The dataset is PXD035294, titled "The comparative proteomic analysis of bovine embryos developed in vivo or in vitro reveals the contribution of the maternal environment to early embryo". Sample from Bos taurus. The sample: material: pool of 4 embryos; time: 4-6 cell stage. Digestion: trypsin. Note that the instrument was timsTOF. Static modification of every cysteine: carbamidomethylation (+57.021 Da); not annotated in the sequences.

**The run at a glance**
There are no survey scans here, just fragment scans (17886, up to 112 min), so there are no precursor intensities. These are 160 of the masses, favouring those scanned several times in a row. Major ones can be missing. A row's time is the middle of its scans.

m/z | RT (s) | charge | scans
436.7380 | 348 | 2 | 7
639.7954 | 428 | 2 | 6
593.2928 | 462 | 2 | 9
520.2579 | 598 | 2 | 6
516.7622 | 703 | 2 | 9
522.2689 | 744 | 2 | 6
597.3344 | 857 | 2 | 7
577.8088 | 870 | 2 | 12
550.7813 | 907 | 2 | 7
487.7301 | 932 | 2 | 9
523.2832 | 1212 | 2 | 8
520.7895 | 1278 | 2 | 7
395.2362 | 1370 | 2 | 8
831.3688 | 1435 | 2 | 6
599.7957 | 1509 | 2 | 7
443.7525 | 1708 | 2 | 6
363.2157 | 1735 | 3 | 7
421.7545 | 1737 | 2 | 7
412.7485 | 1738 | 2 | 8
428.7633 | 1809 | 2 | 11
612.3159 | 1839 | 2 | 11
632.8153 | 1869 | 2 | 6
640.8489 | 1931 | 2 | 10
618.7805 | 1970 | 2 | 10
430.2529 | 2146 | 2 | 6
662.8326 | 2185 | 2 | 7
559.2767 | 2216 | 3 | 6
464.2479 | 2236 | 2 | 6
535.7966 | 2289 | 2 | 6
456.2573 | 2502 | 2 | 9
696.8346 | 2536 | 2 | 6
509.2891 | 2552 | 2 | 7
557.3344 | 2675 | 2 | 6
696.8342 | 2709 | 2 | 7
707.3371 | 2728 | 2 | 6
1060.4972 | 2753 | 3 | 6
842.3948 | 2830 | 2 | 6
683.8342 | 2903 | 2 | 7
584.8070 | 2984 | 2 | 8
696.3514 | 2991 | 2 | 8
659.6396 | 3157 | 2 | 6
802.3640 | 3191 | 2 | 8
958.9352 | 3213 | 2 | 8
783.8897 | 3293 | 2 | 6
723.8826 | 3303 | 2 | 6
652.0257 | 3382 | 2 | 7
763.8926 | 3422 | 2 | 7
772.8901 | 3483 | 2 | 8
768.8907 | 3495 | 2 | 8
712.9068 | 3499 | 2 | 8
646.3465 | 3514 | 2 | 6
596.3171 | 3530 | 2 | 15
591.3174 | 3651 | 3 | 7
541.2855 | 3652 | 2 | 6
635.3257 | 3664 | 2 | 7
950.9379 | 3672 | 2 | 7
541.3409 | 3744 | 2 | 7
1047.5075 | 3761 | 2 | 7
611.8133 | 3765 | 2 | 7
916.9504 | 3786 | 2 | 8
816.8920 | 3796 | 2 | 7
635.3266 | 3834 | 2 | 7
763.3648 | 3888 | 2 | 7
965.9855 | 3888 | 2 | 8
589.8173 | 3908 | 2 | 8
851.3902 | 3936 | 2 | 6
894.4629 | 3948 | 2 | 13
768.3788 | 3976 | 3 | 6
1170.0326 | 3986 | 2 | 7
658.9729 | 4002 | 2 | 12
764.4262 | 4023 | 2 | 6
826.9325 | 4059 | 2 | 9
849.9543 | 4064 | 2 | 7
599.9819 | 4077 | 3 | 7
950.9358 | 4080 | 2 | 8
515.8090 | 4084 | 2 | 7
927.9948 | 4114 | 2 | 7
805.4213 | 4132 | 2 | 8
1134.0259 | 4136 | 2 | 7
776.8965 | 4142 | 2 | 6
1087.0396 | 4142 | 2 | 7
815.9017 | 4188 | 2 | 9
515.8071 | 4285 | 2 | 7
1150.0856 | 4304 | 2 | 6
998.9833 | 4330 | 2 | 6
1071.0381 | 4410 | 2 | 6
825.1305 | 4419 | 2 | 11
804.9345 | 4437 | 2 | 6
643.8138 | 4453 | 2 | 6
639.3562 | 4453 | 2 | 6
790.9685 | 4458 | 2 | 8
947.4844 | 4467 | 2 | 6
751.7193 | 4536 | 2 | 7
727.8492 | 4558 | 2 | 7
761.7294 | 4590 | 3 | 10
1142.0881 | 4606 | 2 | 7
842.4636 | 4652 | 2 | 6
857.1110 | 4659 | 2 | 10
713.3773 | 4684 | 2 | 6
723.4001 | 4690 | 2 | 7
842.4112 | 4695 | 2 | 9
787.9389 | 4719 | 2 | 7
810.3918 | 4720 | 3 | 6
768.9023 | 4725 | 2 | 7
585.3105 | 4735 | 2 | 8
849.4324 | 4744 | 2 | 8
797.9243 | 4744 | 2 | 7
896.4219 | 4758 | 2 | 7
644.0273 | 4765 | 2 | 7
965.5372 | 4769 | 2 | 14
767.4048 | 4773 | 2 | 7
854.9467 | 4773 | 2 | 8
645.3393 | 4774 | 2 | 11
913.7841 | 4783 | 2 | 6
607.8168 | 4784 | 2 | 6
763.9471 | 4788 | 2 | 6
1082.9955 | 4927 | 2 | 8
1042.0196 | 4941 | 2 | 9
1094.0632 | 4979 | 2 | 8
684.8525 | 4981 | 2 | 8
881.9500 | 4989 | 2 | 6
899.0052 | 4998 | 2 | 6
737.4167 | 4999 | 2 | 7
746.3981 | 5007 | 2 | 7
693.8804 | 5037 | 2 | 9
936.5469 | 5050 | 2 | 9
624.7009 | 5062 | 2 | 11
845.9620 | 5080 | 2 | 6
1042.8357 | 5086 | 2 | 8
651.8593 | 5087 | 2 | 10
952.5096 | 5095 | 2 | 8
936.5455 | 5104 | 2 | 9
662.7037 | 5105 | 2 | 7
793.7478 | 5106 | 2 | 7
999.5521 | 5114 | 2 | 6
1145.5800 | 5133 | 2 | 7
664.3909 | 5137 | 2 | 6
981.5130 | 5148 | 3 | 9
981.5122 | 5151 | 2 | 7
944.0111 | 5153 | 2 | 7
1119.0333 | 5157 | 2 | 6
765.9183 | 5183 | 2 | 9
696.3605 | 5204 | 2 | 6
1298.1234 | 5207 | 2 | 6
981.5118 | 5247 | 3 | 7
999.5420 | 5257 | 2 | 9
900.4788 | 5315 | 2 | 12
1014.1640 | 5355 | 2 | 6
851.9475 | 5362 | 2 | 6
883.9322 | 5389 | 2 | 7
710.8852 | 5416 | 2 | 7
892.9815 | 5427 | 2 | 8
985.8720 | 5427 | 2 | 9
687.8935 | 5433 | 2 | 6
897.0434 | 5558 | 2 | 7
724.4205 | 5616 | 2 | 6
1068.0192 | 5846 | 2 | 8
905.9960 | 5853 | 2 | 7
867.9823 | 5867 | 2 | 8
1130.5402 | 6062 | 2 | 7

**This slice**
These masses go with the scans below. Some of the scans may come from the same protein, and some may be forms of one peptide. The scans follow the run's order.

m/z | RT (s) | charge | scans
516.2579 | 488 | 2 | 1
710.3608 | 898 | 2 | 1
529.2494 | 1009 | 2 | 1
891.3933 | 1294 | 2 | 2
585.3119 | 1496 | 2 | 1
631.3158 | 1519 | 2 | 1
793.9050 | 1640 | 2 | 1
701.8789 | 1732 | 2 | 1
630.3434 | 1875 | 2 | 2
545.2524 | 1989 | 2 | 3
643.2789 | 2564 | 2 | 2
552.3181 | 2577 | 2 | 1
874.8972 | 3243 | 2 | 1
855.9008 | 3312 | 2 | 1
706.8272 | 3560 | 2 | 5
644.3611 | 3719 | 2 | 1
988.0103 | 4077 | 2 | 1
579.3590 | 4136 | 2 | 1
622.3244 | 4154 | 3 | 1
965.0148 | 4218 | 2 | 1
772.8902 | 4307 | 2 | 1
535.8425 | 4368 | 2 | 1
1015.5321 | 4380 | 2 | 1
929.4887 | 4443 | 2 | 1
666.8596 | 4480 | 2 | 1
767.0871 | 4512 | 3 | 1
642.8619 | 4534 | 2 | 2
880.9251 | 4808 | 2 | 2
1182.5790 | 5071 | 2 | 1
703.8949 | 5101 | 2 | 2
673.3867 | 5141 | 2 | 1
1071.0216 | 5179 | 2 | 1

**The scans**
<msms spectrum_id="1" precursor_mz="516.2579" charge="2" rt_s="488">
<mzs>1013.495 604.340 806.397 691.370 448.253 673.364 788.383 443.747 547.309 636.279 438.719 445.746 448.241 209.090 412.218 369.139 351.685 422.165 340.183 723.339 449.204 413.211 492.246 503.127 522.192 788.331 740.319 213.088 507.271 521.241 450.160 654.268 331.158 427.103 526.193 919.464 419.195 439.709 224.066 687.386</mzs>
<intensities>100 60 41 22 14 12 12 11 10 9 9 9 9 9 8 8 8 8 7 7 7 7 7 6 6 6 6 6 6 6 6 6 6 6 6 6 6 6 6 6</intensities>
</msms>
Matched peaks:
y6: 604.340
y8: 806.397
y7: 691.370
y4: 448.253
y7-H2O: 673.364
y8-H2O: 788.383
b2-NH3: 209.090
b8-H2O: 740.319
b7-NH3: 654.268
int. SGVS: 331.158
ID: QPDSGVSSVR - 0.99
Source protein: Dolichyl-diphosphooligosaccharide--protein glycosyltransferase subunit 1 (RPN1, A0AAA9TFB6)

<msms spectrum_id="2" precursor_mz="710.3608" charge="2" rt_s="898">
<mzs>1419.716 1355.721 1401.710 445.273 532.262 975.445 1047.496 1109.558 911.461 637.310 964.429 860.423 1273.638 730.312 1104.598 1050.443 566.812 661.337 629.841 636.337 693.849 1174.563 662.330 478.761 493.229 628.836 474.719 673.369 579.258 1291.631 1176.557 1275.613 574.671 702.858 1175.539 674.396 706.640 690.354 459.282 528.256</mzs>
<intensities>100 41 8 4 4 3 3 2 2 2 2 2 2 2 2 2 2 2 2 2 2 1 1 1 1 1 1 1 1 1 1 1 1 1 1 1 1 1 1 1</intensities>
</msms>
Matched peaks:
precursor: 1419.716
y4: 445.273
b8: 975.445
b11²⁺: 637.310
b7: 860.423
b11: 1273.638
b6-NH3: 730.312
y9: 1104.598
b10: 1174.563
b10-NH3²⁺: 579.258
ID: VSEM[Oxidation]QRLDAQVK - 0.90
Source protein: Dolichyl-diphosphooligosaccharide--protein glycosyltransferase subunit 1 (RPN1, A0AAA9TFB6)

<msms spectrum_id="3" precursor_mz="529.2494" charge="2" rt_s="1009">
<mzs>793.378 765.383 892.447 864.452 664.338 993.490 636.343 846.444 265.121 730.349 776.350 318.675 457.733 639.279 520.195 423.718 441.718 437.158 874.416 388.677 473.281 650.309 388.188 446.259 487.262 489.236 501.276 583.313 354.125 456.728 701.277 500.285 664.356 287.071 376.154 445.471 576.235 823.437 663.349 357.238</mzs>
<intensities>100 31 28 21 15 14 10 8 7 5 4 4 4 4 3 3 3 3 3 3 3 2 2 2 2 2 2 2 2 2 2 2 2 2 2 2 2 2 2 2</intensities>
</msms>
Matched peaks:
b7: 793.378
a7: 765.383
b8: 892.447
a8: 864.452
b6: 664.338
a6: 636.343
y2: 265.121
b7-NH3: 776.350
b7-NH3²⁺: 388.677
a5: 473.281
b7-H2O²⁺: 388.188
b5: 501.276
y6: 701.277
y3-H2O: 376.154
ID: SIRSGYEVM[Oxidation] - 0.99
Source protein: CD63 antigen (CD63, Q9XSK2)

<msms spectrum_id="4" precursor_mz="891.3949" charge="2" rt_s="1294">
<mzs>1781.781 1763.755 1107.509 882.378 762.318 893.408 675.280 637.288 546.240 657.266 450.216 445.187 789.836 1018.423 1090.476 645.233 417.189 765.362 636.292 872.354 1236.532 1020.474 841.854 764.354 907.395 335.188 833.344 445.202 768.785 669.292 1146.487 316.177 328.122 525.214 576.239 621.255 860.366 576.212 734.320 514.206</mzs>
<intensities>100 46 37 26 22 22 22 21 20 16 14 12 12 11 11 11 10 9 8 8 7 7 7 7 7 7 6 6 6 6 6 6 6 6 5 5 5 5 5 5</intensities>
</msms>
Matched peaks:
precursor: 1781.781
y9: 1107.509
precursor-H2O²⁺: 882.378
b7: 762.318
b6: 675.280
b5: 546.240
b6-H2O: 657.266
y4: 450.216
b4: 445.187
y13-NH3²⁺: 789.836
b9: 1018.423
y9-NH3: 1090.476
y5: 636.292
b8-H2O: 872.354
y10: 1236.532
y8: 1020.474
y14²⁺: 841.854
y6: 764.354
y3: 335.188
y14-NH3²⁺: 833.344
y11²⁺: 669.292
b10: 1146.487
a7: 734.320
ID: VSEETESQQQWDTSK - 0.99
Source protein: Spectrin beta chain (SPTBN1, A0A3Q1MXU7)

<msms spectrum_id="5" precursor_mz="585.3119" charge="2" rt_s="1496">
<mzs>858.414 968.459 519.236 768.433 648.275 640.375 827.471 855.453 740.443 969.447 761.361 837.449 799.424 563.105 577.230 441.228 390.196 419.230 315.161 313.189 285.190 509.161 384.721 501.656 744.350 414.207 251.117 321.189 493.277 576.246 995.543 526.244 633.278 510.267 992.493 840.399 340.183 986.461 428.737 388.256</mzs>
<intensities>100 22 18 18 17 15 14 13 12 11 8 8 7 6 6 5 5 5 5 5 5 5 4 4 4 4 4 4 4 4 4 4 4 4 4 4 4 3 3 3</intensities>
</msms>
Matched peaks:
b6: 768.433
b5: 640.375
a7: 827.471
b7: 855.453
a6: 740.443
b7-H2O: 837.449
b7-H2O²⁺: 419.230
y3: 315.161
b6²⁺: 384.721
b3: 414.207
b4-NH3: 510.267
ID: REQLLQSPAQ - 0.90
Source protein: Acylglycerol kinase, mitochondrial (AGK, A6QR07)
Probably co-isolated: ALQPLEEGEGK, charge 2, m/z 585.80; its peaks: y4 390.196, y5 519.236, y7 761.361, y8 858.414

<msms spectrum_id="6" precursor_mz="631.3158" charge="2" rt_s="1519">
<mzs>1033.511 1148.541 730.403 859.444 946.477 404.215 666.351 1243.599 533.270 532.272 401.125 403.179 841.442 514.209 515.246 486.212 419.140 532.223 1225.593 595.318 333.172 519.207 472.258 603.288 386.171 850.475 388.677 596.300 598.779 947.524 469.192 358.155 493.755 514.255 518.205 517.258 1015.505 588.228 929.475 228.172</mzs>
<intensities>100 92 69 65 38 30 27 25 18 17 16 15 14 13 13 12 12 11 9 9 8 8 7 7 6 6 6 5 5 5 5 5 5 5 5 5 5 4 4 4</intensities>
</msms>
Matched peaks:
y10: 1033.511
y11: 1148.541
y7: 730.403
y8: 859.444
y9: 946.477
y4: 404.215
y5: 532.272
b4: 403.179
y8-H2O: 841.442
b5-H2O: 514.209
y5-NH3: 515.246
int. DSSE: 419.140
b5: 532.223
y3: 333.172
y5-H2O: 514.255
y10²⁺: 517.258
y10-H2O: 1015.505
ID: IDSSEVVQAGEK - 0.99
Source protein: E3 ubiquitin-protein ligase UHRF1 (UHRF1, A7E320)

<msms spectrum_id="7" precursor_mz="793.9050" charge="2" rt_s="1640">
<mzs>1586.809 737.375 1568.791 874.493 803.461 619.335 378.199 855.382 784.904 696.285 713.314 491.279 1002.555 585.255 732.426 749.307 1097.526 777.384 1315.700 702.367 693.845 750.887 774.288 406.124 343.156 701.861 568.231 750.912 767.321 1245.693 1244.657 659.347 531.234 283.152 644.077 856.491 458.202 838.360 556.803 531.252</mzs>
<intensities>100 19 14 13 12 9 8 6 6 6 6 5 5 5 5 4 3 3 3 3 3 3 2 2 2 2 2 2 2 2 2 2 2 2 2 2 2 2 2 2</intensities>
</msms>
Matched peaks:
precursor: 1586.809
y9: 874.493
y8: 803.461
y6: 619.335
y4: 378.199
b9: 855.382
precursor-H2O²⁺: 784.904
b7-NH3: 696.285
b7: 713.314
y5: 491.279
y10: 1002.555
b6: 585.255
y7: 732.426
y13: 1315.700
y14²⁺ isotope: 702.367
b4: 343.156
y14²⁺: 701.861
b6-NH3: 568.231
b8-NH3: 767.321
y12: 1244.657
y9-H2O: 856.491
b9-NH3: 838.360
y11-H2O²⁺: 556.803
ID: SPSANQQAAIQLSSGK - 0.99
Source protein: KH domain containing 3 like, subcortical maternal complex member (KHDC3L, E1BPE9)

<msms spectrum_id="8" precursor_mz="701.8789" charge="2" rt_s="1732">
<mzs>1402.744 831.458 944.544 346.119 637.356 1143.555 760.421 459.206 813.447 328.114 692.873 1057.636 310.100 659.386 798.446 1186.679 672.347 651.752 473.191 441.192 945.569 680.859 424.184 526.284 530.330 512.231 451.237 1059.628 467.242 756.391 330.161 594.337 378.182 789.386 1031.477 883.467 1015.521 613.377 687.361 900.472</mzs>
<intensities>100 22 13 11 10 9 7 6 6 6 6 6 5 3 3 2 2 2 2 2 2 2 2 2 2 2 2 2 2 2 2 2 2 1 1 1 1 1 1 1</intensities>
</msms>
Matched peaks:
precursor: 1402.744
y7: 831.458
y8: 944.544
b3: 346.119
y11²⁺: 637.356
b10: 1143.555
y6: 760.421
b4: 459.206
y7-H2O: 813.447
b3-H2O: 328.114
precursor-H2O²⁺: 692.873
y9: 1057.636
y5: 659.386
y10: 1186.679
b4-H2O: 441.192
int. SEL: 330.161
b8-NH3: 883.467
b8: 900.472
ID: ESELLATRQDLK - 0.99
Source protein: Early endosome antigen 1 (EEA1, A0AAA9T7M1)

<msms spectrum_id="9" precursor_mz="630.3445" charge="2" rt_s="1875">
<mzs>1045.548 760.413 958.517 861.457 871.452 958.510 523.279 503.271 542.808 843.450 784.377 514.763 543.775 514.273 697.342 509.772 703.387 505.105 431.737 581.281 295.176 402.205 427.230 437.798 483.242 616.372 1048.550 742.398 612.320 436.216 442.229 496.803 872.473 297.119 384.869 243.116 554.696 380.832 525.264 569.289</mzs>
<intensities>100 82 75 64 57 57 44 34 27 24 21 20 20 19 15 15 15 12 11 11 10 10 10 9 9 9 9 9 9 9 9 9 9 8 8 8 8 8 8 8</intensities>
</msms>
Matched peaks:
y11: 1045.548
y8: 760.413
y10: 958.517
y9: 861.457
y11²⁺: 523.279
y9-H2O: 843.450
y11-NH3²⁺: 514.763
y11-H2O²⁺: 514.273
y7: 703.387
y6: 616.372
y8-H2O: 742.398
ID: TLSPTGSITSAPK - 0.99
Source protein: Sad1 and UNC84 domain containing 1 (SUN1, A0AAA9TPL0)

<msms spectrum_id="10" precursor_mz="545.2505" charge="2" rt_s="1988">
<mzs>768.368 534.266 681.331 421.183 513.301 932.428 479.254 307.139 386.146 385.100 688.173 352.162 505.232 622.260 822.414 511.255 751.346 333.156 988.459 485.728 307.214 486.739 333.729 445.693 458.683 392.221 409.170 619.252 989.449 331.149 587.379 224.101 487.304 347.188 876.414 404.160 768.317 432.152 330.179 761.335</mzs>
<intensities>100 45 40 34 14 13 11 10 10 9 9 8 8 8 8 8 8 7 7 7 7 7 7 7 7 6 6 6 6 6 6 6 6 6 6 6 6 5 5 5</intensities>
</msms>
Matched peaks:
y6: 768.368
y4: 534.266
y5: 681.331
y3: 421.183
y2: 307.139
int. YSFI: 511.255
y6-NH3: 751.346
y8: 988.459
y8-H2O²⁺: 485.728
b4: 409.170
y3-NH3: 404.160
ID: TGYSFINCK - 0.99
Source protein: Elongation factor Ts, mitochondrial (TSFM, P43896)

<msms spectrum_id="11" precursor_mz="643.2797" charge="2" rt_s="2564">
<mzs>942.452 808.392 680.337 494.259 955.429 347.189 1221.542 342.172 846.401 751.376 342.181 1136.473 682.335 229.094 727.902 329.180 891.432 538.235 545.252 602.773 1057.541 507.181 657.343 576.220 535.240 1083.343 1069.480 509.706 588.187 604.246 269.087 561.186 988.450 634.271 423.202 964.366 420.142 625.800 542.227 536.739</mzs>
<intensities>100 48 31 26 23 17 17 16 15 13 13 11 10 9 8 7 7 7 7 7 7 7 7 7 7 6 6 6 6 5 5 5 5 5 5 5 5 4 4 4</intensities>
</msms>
Matched peaks:
y7: 808.392
y5: 680.337
y4: 494.259
y8: 955.429
y3: 347.189
y6: 751.376
y3-H2O: 329.180
y8-CH4SO: 891.432
y9²⁺: 535.240
y9: 1069.480
precursor-H2O²⁺: 634.271
ID: DTNM[Oxidation]GAWFEAK - 0.99
Source protein: E3 ubiquitin-protein ligase UHRF1 (UHRF1, A7E320)

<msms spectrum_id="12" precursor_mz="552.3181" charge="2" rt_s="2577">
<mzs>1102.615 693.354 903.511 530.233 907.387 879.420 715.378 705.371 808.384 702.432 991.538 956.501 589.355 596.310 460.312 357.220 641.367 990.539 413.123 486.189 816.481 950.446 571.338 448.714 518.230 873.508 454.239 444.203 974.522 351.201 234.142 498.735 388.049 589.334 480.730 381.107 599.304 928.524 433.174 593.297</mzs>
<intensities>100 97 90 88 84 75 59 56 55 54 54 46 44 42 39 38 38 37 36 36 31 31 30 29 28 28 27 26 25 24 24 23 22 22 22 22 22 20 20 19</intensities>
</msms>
Matched peaks:
y8: 903.511
y6: 702.432
y5: 589.355
y4: 460.312
y9: 990.539
y7: 816.481
y5-H2O: 571.338
y2: 234.142
ID: LSSNLEIISK - 0.99
Source protein: Kinesin-like protein KIF11 (KIF11, E1BF29)
Probably co-isolated: LLADPSGTFGK, charge 2, m/z 553.30; its peaks: y3 351.201, y7 693.354, y8 808.384, y9 879.420

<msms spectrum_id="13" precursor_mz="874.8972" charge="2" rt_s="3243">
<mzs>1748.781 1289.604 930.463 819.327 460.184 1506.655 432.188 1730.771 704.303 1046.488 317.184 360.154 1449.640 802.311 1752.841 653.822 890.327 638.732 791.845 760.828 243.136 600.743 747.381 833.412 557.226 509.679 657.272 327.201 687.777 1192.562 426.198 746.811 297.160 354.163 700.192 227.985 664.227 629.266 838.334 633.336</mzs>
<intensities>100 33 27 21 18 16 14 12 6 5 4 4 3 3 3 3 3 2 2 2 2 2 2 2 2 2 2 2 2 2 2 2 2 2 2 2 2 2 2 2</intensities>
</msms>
Matched peaks:
precursor: 1748.781
y12: 1289.604
y9: 930.463
b7: 819.327
b4: 460.184
y14: 1506.655
a4: 432.188
b6: 704.303
int. PFD: 360.154
y13: 1449.640
b2: 243.136
y8: 833.412
y11: 1192.562
ID: LEGCPFDPSNGADLTR - 0.90
Source protein: NLR family pyrin domain containing 8 (NLRP8, E1BL33)

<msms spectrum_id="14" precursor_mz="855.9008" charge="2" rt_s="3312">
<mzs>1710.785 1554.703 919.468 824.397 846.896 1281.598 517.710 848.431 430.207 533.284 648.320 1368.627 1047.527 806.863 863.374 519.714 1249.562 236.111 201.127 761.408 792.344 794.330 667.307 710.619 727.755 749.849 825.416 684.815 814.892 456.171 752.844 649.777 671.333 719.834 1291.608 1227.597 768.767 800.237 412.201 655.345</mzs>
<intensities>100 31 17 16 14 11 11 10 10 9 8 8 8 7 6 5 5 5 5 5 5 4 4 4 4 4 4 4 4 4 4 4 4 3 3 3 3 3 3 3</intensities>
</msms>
Matched peaks:
precursor: 1710.785
y14: 1554.703
y9: 919.468
precursor-H2O²⁺: 846.896
y12: 1281.598
y8: 848.431
b4: 430.207
y5: 533.284
y6: 648.320
y13: 1368.627
y10: 1047.527
b8: 863.374
y7: 761.408
b7: 792.344
y13²⁺: 684.815
b12: 1291.608
b12-CH4SO: 1227.597
b4-H2O: 412.201
ID: VGWSSM[Oxidation]QASLDLGTDK - 0.99
Source protein: ATP-dependent RNA helicase DDX1 (DDX1, Q0IIK5)

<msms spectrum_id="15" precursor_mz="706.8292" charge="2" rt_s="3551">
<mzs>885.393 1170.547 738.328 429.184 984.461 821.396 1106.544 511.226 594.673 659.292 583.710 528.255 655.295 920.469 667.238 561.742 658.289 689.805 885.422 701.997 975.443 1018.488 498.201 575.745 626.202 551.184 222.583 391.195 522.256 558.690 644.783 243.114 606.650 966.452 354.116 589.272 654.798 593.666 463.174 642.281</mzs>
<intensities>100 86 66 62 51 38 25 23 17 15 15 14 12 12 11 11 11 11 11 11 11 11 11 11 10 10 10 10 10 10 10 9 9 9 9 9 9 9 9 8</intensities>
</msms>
Matched peaks:
y7: 885.393
y9: 1170.547
y6: 738.328
b3: 429.184
y8: 984.461
y7-CH4SO: 821.396
y9-CH4SO: 1106.544
b4-NH3: 511.226
b4: 528.255
y8-CH4SO: 920.469
b5-NH3: 658.289
y4: 522.256
y8-H2O: 966.452
ID: NQWVFSEM[Oxidation]DLK - 0.99
Source protein: NLR family pyrin domain containing 8 (NLRP8, E1BL33)

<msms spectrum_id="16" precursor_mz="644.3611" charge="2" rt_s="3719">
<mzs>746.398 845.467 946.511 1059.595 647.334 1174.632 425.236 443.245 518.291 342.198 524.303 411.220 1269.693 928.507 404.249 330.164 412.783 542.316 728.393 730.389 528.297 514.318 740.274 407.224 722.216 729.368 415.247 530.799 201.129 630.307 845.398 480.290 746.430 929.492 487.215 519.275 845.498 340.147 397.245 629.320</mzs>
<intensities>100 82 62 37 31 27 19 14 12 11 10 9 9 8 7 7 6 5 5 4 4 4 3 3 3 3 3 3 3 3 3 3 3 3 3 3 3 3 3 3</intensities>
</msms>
Matched peaks:
y7: 746.398
y8: 845.467
y9: 946.511
y10: 1059.595
y6: 647.334
y11: 1174.632
b4-H2O: 425.236
b4: 443.245
y5: 518.291
b3: 342.198
b5-H2O: 524.303
y9-H2O: 928.507
y4: 404.249
int. DLT: 330.164
b5: 542.316
y7-H2O: 728.393
a5: 514.318
y7-NH3: 729.368
y6-NH3: 630.307
y9-NH3: 929.492
y6-H2O: 629.320
ID: LDLTVVENGSLK - 0.99
Source protein: Serine/threonine-protein kinase VRK1 (VRK1, Q32PI1)

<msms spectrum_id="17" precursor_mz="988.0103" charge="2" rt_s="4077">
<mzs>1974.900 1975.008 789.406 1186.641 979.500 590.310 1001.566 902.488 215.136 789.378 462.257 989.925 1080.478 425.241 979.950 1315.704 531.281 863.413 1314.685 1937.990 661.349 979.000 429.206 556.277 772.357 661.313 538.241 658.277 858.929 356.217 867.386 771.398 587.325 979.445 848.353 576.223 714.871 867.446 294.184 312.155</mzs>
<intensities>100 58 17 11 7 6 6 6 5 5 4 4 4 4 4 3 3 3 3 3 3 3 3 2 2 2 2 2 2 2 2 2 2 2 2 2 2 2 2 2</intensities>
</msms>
Matched peaks:
precursor: 1975.008
y7: 789.406
y11: 1186.641
precursor-NH3²⁺: 979.500
y5: 590.310
y9: 1001.566
y8: 902.488
a2: 215.136
b7: 789.378
y4: 462.257
b4-H2O: 425.241
b12: 1314.685
y6: 661.349
precursor-H2O²⁺: 979.000
b7-NH3: 772.357
b6: 661.313
b3: 356.217
y7-H2O: 771.398
y13-NH3²⁺: 714.871
ID: LELSSMQGQVIQAQDSLK - 0.99
Source protein: Early endosome antigen 1 (EEA1, A0AAA9T7M1)

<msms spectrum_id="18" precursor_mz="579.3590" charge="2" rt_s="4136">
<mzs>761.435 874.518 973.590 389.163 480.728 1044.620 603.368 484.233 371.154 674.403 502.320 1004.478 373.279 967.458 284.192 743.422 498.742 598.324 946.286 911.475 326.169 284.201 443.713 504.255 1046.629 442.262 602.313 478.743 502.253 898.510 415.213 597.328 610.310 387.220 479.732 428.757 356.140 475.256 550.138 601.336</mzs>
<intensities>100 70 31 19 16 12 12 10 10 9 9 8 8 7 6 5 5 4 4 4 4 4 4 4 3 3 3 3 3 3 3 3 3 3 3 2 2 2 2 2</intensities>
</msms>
Matched peaks:
y7: 761.435
y8: 874.518
y9: 973.590
int. SATE: 389.163
y10: 1044.620
y5: 603.368
y6: 674.403
y4: 502.320
y3: 373.279
b3: 284.192
y7-H2O: 743.422
b9: 898.510
int. ATEI: 415.213
y8-H2O²⁺: 428.757
ID: LAVISATEILK - 0.99
Source protein: DnaJ heat shock protein family (Hsp40) member C13 (DNAJC13, A0AAA9SZH0)

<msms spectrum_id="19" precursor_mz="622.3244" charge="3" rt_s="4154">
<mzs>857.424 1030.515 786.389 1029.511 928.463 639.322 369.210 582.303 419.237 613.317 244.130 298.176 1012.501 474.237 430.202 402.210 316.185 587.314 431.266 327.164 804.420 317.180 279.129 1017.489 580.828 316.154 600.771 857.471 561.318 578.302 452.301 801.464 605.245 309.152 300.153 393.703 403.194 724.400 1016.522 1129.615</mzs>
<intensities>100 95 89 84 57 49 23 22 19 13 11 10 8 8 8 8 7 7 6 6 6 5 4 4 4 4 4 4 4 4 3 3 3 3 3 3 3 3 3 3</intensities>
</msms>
Matched peaks: -
ID: no reliable match

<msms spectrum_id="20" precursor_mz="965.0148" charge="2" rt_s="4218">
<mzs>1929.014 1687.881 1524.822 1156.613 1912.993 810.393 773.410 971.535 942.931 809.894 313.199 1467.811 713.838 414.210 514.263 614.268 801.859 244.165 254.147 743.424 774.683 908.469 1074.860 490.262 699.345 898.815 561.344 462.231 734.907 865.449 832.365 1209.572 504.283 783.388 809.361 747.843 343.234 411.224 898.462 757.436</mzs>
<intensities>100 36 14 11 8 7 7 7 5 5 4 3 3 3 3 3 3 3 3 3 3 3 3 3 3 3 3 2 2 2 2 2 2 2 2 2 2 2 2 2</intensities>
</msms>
Matched peaks:
precursor: 1929.014
y16: 1687.881
y15: 1524.822
y11: 1156.613
b7: 773.410
y9: 971.535
y14: 1467.811
y2: 244.165
y7: 743.424
y17²⁺: 908.469
b4: 462.231
y3: 343.234
ID: LQYGPLTGQEVAEVTVPK - 0.99
Source protein: Tenascin N (TNN, A0AAA9SVW5)

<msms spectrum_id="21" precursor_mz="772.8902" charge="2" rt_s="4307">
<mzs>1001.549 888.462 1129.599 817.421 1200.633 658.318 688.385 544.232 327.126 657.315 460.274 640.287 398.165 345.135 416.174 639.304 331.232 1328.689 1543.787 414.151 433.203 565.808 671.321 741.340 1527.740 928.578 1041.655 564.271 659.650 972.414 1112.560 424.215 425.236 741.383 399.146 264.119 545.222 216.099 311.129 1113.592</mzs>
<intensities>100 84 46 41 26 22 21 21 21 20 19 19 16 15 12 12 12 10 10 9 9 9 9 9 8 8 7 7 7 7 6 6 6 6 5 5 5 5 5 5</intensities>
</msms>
Matched peaks:
y9: 1001.549
y8: 888.462
y10: 1129.599
y7: 817.421
y11: 1200.633
y6: 688.385
b5: 544.232
b3-H2O: 327.126
b6: 657.315
y4: 460.274
b6-NH3: 640.287
b4-H2O: 398.165
b3: 345.135
b4: 416.174
b6-H2O: 639.304
y3: 331.232
y12: 1328.689
b9: 972.414
y10-NH3: 1112.560
b4-NH3: 399.146
ID: DTQAQLAEDIEALK - 0.99
Source protein: Transmembrane and coiled-coil domain family 3 (TMCC3, F1N546)

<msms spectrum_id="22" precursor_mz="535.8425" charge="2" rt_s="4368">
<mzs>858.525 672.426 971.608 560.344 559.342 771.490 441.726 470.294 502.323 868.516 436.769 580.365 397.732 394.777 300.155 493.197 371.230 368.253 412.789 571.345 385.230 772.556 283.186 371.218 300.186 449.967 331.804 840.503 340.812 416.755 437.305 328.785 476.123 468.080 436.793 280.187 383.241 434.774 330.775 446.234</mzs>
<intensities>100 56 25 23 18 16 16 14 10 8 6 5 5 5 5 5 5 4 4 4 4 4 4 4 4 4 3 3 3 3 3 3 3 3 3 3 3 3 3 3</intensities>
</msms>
Matched peaks:
y8: 858.525
y6: 672.426
y9: 971.608
y5: 559.342
y7: 771.490
y4: 502.323
int. GLE: 300.155
y3-H2O: 371.230
ID: VLSVIGLELK - 0.99
Source protein: Dolichyl pyrophosphate Glc1Man9GlcNAc2 alpha-1,3-glucosyltransferase (ALG8, Q0P5D9)

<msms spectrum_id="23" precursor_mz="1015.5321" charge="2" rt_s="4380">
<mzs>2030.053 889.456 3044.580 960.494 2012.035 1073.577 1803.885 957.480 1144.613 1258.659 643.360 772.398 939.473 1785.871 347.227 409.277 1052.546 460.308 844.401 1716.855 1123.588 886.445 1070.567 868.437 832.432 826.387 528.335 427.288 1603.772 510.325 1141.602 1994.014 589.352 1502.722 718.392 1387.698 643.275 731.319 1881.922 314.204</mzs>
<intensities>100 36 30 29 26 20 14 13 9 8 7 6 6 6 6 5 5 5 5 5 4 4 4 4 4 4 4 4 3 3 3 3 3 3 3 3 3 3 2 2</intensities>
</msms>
Matched peaks:
precursor: 2030.053
y8: 889.456
y9: 960.494
y10: 1073.577
y17: 1803.885
b9: 957.480
y11: 1144.613
y12: 1258.659
b6: 643.360
b7: 772.398
b9-H2O: 939.473
y17-H2O: 1785.871
y3: 347.227
b4-H2O: 409.277
b10-H2O: 1052.546
y4: 460.308
y16: 1716.855
b11-H2O: 1123.588
b8: 886.445
b10: 1070.567
b8-H2O: 868.437
y7: 832.432
b5: 528.335
b4: 427.288
y15: 1603.772
b5-H2O: 510.325
b11: 1141.602
y5: 589.352
y14: 1502.722
y6: 718.392
y13: 1387.698
b3: 314.204
ID: LISLTDENALAGNEELTVK - 0.99
Source protein: Endoplasmin (HSP90B1, Q95M18)

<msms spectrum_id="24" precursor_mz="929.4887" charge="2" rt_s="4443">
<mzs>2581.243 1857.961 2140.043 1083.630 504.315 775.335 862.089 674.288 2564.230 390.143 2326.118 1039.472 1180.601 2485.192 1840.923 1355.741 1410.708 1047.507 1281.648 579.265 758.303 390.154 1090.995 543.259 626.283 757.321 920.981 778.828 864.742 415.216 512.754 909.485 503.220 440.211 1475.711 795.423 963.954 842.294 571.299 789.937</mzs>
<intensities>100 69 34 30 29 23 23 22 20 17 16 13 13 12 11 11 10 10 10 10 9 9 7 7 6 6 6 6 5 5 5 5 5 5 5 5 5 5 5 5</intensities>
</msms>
Matched peaks:
precursor: 1857.961
y10: 1083.630
b7: 775.335
b6: 674.288
b3: 390.143
y13: 1355.741
b7-NH3: 758.303
b7-H2O: 757.321
precursor-NH3²⁺: 920.981
b4: 503.220
y15-H2O²⁺: 789.937
ID: NM[Oxidation]QLGNTPDLGISLLQK - 0.90
Source protein: Intersectin 2 (ITSN2, A0A3Q1M100)
Probably co-isolated: TTPTGWTLDQCIQTGVDNPGHPFIK, charge 3, m/z 928.45; its peaks: y4 504.315, y8 909.485, y11 1180.601, y12 1281.648, y19 2140.043, y20 2326.118, y23 2581.243

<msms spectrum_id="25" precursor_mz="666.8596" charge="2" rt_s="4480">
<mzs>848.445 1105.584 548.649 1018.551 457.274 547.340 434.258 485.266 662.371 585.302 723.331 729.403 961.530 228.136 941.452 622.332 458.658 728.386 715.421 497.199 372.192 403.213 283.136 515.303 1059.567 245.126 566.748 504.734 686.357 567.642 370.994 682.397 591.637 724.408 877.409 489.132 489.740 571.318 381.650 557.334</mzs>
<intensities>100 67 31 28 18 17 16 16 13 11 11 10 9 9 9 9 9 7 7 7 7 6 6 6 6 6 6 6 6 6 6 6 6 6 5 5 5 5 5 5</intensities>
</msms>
Matched peaks:
y7: 848.445
y10: 1105.584
y9: 1018.551
a6: 457.274
y5: 547.340
y4: 434.258
b6: 485.266
y6: 662.371
y8: 961.530
b3: 228.136
y12-H2O²⁺: 622.332
b5: 372.192
ID: AGVSGIWDLSLSK - 0.99
Source protein: Centrosomal protein 192 (CEP192, A0A3Q1LJH6)

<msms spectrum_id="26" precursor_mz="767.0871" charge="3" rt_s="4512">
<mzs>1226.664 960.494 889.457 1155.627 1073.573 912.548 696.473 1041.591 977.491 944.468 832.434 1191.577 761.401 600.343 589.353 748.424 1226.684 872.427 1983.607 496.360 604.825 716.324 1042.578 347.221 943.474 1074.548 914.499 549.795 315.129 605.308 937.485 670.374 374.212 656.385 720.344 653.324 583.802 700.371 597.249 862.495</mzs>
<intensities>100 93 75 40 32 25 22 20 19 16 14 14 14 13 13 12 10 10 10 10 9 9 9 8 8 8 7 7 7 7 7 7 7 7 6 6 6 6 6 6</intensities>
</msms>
Against scan 23, the neutral mass is about 269.19 Da heavier. Recurring here: that scan's y3, y5, y7, y8, y9 and y10. Shifted by that mass: that scan's b4 to 696.473 (b6 here), b6 to 912.548 (b8 here), b7 to 1041.591 (b9 here), b8 to 1155.627 (b10 here), b9 to 1226.664 (b11 here).
Matched peaks:
b11: 1226.664
y9: 960.494
y8: 889.457
b10: 1155.627
y10: 1073.573
b8: 912.548
b6: 696.473
b9: 1041.591
y7: 832.434
precursor-NH3³⁺: 761.401
y5: 589.353
y8-NH3: 872.427
b4: 496.360
b11-H2O²⁺: 604.825
y3: 347.221
y9-NH3: 943.474
int. ENA: 315.129
b12²⁺: 670.374
ID: IRLISLTDENALAGNEELTVK - 0.99
Source protein: Endoplasmin (HSP90B1, Q95M18)

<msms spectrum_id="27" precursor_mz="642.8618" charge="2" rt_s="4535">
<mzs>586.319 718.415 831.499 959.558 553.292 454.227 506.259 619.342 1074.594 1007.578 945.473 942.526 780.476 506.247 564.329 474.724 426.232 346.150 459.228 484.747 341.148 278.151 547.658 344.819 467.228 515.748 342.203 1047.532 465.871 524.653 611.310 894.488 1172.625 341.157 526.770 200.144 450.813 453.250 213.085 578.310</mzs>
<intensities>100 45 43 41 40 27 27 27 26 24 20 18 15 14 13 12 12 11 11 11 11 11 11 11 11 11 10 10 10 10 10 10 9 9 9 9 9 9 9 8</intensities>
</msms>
Matched peaks:
y10²⁺: 586.319
y6: 718.415
y7: 831.499
y8: 959.558
int. PDQLV: 553.292
b4: 454.227
y4: 506.259
y5: 619.342
y9: 1074.594
b9: 1007.578
y8-NH3: 942.526
a4: 426.232
y2: 278.151
int. ILD: 342.203
int. PD: 213.085
ID: IPDQLVILDMK - 0.99
Source protein: Transmembrane emp24 domain-containing protein 10 (TMED10, Q5E971)

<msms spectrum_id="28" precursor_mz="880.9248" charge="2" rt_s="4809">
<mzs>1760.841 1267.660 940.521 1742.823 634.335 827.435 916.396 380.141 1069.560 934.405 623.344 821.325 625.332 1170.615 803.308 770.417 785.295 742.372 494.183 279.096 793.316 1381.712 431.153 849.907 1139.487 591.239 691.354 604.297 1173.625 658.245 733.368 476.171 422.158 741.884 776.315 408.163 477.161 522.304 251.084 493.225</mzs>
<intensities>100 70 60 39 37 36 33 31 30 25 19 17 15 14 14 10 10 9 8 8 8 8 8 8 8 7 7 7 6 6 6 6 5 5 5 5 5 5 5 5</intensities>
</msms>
Matched peaks:
precursor: 1760.841
y11: 1267.660
y8: 940.521
y11²⁺: 634.335
y7: 827.435
b8-H2O: 916.396
b3: 380.141
y9: 1069.560
b8: 934.405
y5: 623.344
b7: 821.325
y11-H2O²⁺: 625.332
y10: 1170.615
b7-H2O: 803.308
y6: 770.417
b4: 494.183
b2: 279.096
y12: 1381.712
b5: 591.239
y12²⁺: 691.354
y13-NH3²⁺: 733.368
b4-H2O: 476.171
y13²⁺: 741.884
b4-NH3: 477.161
y4: 522.304
ID: YDTNPTELGFTSFIR - 0.99
Source protein: Protein disulfide-isomerase A5 (PDIA5, Q2KIL5)

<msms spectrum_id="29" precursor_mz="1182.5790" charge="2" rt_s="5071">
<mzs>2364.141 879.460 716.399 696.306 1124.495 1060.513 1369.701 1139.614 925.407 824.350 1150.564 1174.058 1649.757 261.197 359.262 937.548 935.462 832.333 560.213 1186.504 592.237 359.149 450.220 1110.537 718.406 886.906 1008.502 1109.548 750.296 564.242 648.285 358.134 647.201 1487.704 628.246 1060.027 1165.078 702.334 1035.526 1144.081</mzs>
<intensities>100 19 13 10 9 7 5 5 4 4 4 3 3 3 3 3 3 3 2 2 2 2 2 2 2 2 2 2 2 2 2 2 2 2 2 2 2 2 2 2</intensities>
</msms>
Matched peaks:
precursor: 2364.141
y7: 879.460
y6: 716.399
b7: 696.306
b12: 1124.495
y9: 1139.614
b10: 925.407
b9: 824.350
precursor-NH3²⁺: 1174.058
y3: 359.262
y17-NH3²⁺: 935.462
ID: FVSGSM[Oxidation]AGATAQTFIYPMEVLK - 0.90
Source protein: Mitochondrial adenyl nucleotide antiporter SLC25A24 (SLC25A24, A5PJZ1)

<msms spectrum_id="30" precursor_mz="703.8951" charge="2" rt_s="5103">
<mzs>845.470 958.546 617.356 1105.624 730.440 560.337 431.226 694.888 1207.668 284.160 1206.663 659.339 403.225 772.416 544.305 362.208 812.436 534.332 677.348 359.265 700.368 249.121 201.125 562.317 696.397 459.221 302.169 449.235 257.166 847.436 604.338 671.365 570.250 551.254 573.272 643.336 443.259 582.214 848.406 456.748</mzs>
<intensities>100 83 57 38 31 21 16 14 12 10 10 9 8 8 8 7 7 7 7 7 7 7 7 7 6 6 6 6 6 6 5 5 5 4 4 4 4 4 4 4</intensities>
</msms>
Matched peaks:
y8: 845.470
y9: 958.546
y6: 617.356
y10: 1105.624
y7: 730.440
y5: 560.337
b4-H2O: 431.226
precursor-H2O²⁺: 694.888
y11 isotope: 1207.668
b3-H2O: 284.160
y11: 1206.663
b6-H2O: 659.339
b7-H2O: 772.416
b5-H2O: 544.305
int. LTF: 362.208
b6: 677.348
y3: 359.265
int. TF: 249.121
b2: 201.125
b5: 562.317
b3: 302.169
b4: 449.235
b8: 847.436
ID: SLTFLDLGSNVLK - 0.99
Source protein: NACHT, LRR and PYD domains-containing protein 9 (NLRP9, Q288C4)

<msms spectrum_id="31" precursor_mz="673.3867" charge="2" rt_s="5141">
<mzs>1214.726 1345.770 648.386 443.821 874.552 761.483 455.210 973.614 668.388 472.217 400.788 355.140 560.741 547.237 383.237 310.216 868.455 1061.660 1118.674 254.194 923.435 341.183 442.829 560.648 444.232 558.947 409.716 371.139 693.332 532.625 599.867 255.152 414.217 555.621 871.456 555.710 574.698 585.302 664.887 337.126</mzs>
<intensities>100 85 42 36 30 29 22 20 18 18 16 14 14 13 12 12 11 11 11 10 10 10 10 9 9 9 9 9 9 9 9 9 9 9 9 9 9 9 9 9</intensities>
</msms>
Matched peaks:
y12: 1214.726
precursor: 1345.770
y6: 648.386
y8: 874.552
y9: 973.614
b5: 472.217
b4-H2O: 355.140
b9-H2O: 868.455
b6: 585.302
ID: MPGSVLLTSLLSK - 0.90
Source protein: NLR family pyrin domain containing 8 (NLRP8, E1BL33)

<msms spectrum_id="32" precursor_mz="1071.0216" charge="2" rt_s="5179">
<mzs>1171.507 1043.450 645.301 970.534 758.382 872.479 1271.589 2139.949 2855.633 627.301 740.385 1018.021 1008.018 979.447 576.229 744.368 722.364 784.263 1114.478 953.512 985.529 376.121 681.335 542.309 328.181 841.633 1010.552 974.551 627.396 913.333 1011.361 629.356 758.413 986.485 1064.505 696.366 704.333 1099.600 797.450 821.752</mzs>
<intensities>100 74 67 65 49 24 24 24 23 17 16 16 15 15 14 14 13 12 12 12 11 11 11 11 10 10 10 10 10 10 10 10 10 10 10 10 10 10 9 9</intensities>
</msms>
Matched peaks:
y10: 1171.507
y8: 1043.450
b6: 645.301
b9: 970.534
b7: 758.382
y8-CH4SO: 979.447
y9: 1114.478
int. DVL: 328.181
ID: DTITDVLLVGAPM[Oxidation]YM[Oxidation]NDLK - 0.90
Source protein: Integrin alpha-2 (ITGA2, P53710)

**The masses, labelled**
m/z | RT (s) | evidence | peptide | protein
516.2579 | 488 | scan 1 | QPDSGVSSVR | RPN1
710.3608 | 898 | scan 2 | VSEM[Oxidation]QRLDAQVK | RPN1
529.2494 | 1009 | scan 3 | SIRSGYEVM[Oxidation] | CD63
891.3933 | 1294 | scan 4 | VSEETESQQQWDTSK | SPTBN1
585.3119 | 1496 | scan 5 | REQLLQSPAQ | AGK
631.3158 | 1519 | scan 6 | IDSSEVVQAGEK | UHRF1
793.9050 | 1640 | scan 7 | SPSANQQAAIQLSSGK | KHDC3L
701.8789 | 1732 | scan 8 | ESELLATRQDLK | EEA1
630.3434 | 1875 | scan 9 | TLSPTGSITSAPK | SUN1
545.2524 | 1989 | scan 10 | TGYSFINCK | TSFM
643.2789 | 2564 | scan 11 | DTNM[Oxidation]GAWFEAK | UHRF1
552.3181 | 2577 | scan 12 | LSSNLEIISK | KIF11
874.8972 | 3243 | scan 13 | LEGCPFDPSNGADLTR | NLRP8
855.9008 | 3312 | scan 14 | VGWSSM[Oxidation]QASLDLGTDK | DDX1
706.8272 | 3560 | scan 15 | NQWVFSEM[Oxidation]DLK | NLRP8
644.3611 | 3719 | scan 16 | LDLTVVENGSLK | VRK1
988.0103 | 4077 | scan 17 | LELSSMQGQVIQAQDSLK | EEA1
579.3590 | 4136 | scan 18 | LAVISATEILK | DNAJC13
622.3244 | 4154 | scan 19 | unlabelled | -
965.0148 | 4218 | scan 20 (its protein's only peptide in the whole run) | LQYGPLTGQEVAEVTVPK | TNN (rests on one peptide)
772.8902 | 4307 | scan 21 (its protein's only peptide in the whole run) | DTQAQLAEDIEALK | TMCC3 (rests on one peptide)
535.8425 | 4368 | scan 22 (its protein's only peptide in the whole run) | VLSVIGLELK | ALG8 (rests on one peptide)
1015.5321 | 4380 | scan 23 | LISLTDENALAGNEELTVK | HSP90B1
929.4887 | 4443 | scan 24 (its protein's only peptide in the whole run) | NM[Oxidation]QLGNTPDLGISLLQK | ITSN2 (rests on one peptide)
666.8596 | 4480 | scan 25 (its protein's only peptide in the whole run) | AGVSGIWDLSLSK | CEP192 (rests on one peptide)
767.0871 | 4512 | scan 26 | IRLISLTDENALAGNEELTVK | HSP90B1
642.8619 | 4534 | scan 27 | IPDQLVILDMK | TMED10
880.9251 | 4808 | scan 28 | YDTNPTELGFTSFIR | PDIA5
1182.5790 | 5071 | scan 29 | FVSGSM[Oxidation]AGATAQTFIYPMEVLK | SLC25A24
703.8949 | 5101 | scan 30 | SLTFLDLGSNVLK | NLRP9
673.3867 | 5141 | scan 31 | MPGSVLLTSLLSK | NLRP8
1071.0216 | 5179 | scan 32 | DTITDVLLVGAPM[Oxidation]YM[Oxidation]NDLK | ITGA2

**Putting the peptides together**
- Scans 1 and 2: 2 peptides of Dolichyl-diphosphooligosaccharide--protein glycosyltransferase subunit 1 (RPN1, A0AAA9TFB6). These scans cover residues 364-373 and 643-654 of its 702 residues.
- Scans 6 and 11: 2 peptides of E3 ubiquitin-protein ligase UHRF1 (UHRF1, A7E320). These scans cover residues 151-161 and 369-380 of its 786 residues.
- Scans 8 and 17: 2 peptides of Early endosome antigen 1 (EEA1, A0AAA9T7M1). These scans cover residues 986-1003 and 1094-1105 of its 1466 residues.
- Scans 13, 15 and 31: 3 peptides of NLR family pyrin domain containing 8 (NLRP8, E1BL33). These scans cover residues 312-324, 467-477 and 797-812 of its 1061 residues.
- Scans 23 and 26: 2 peptides of Endoplasmin (HSP90B1, Q95M18). These scans cover residues 115-135 of its 804 residues.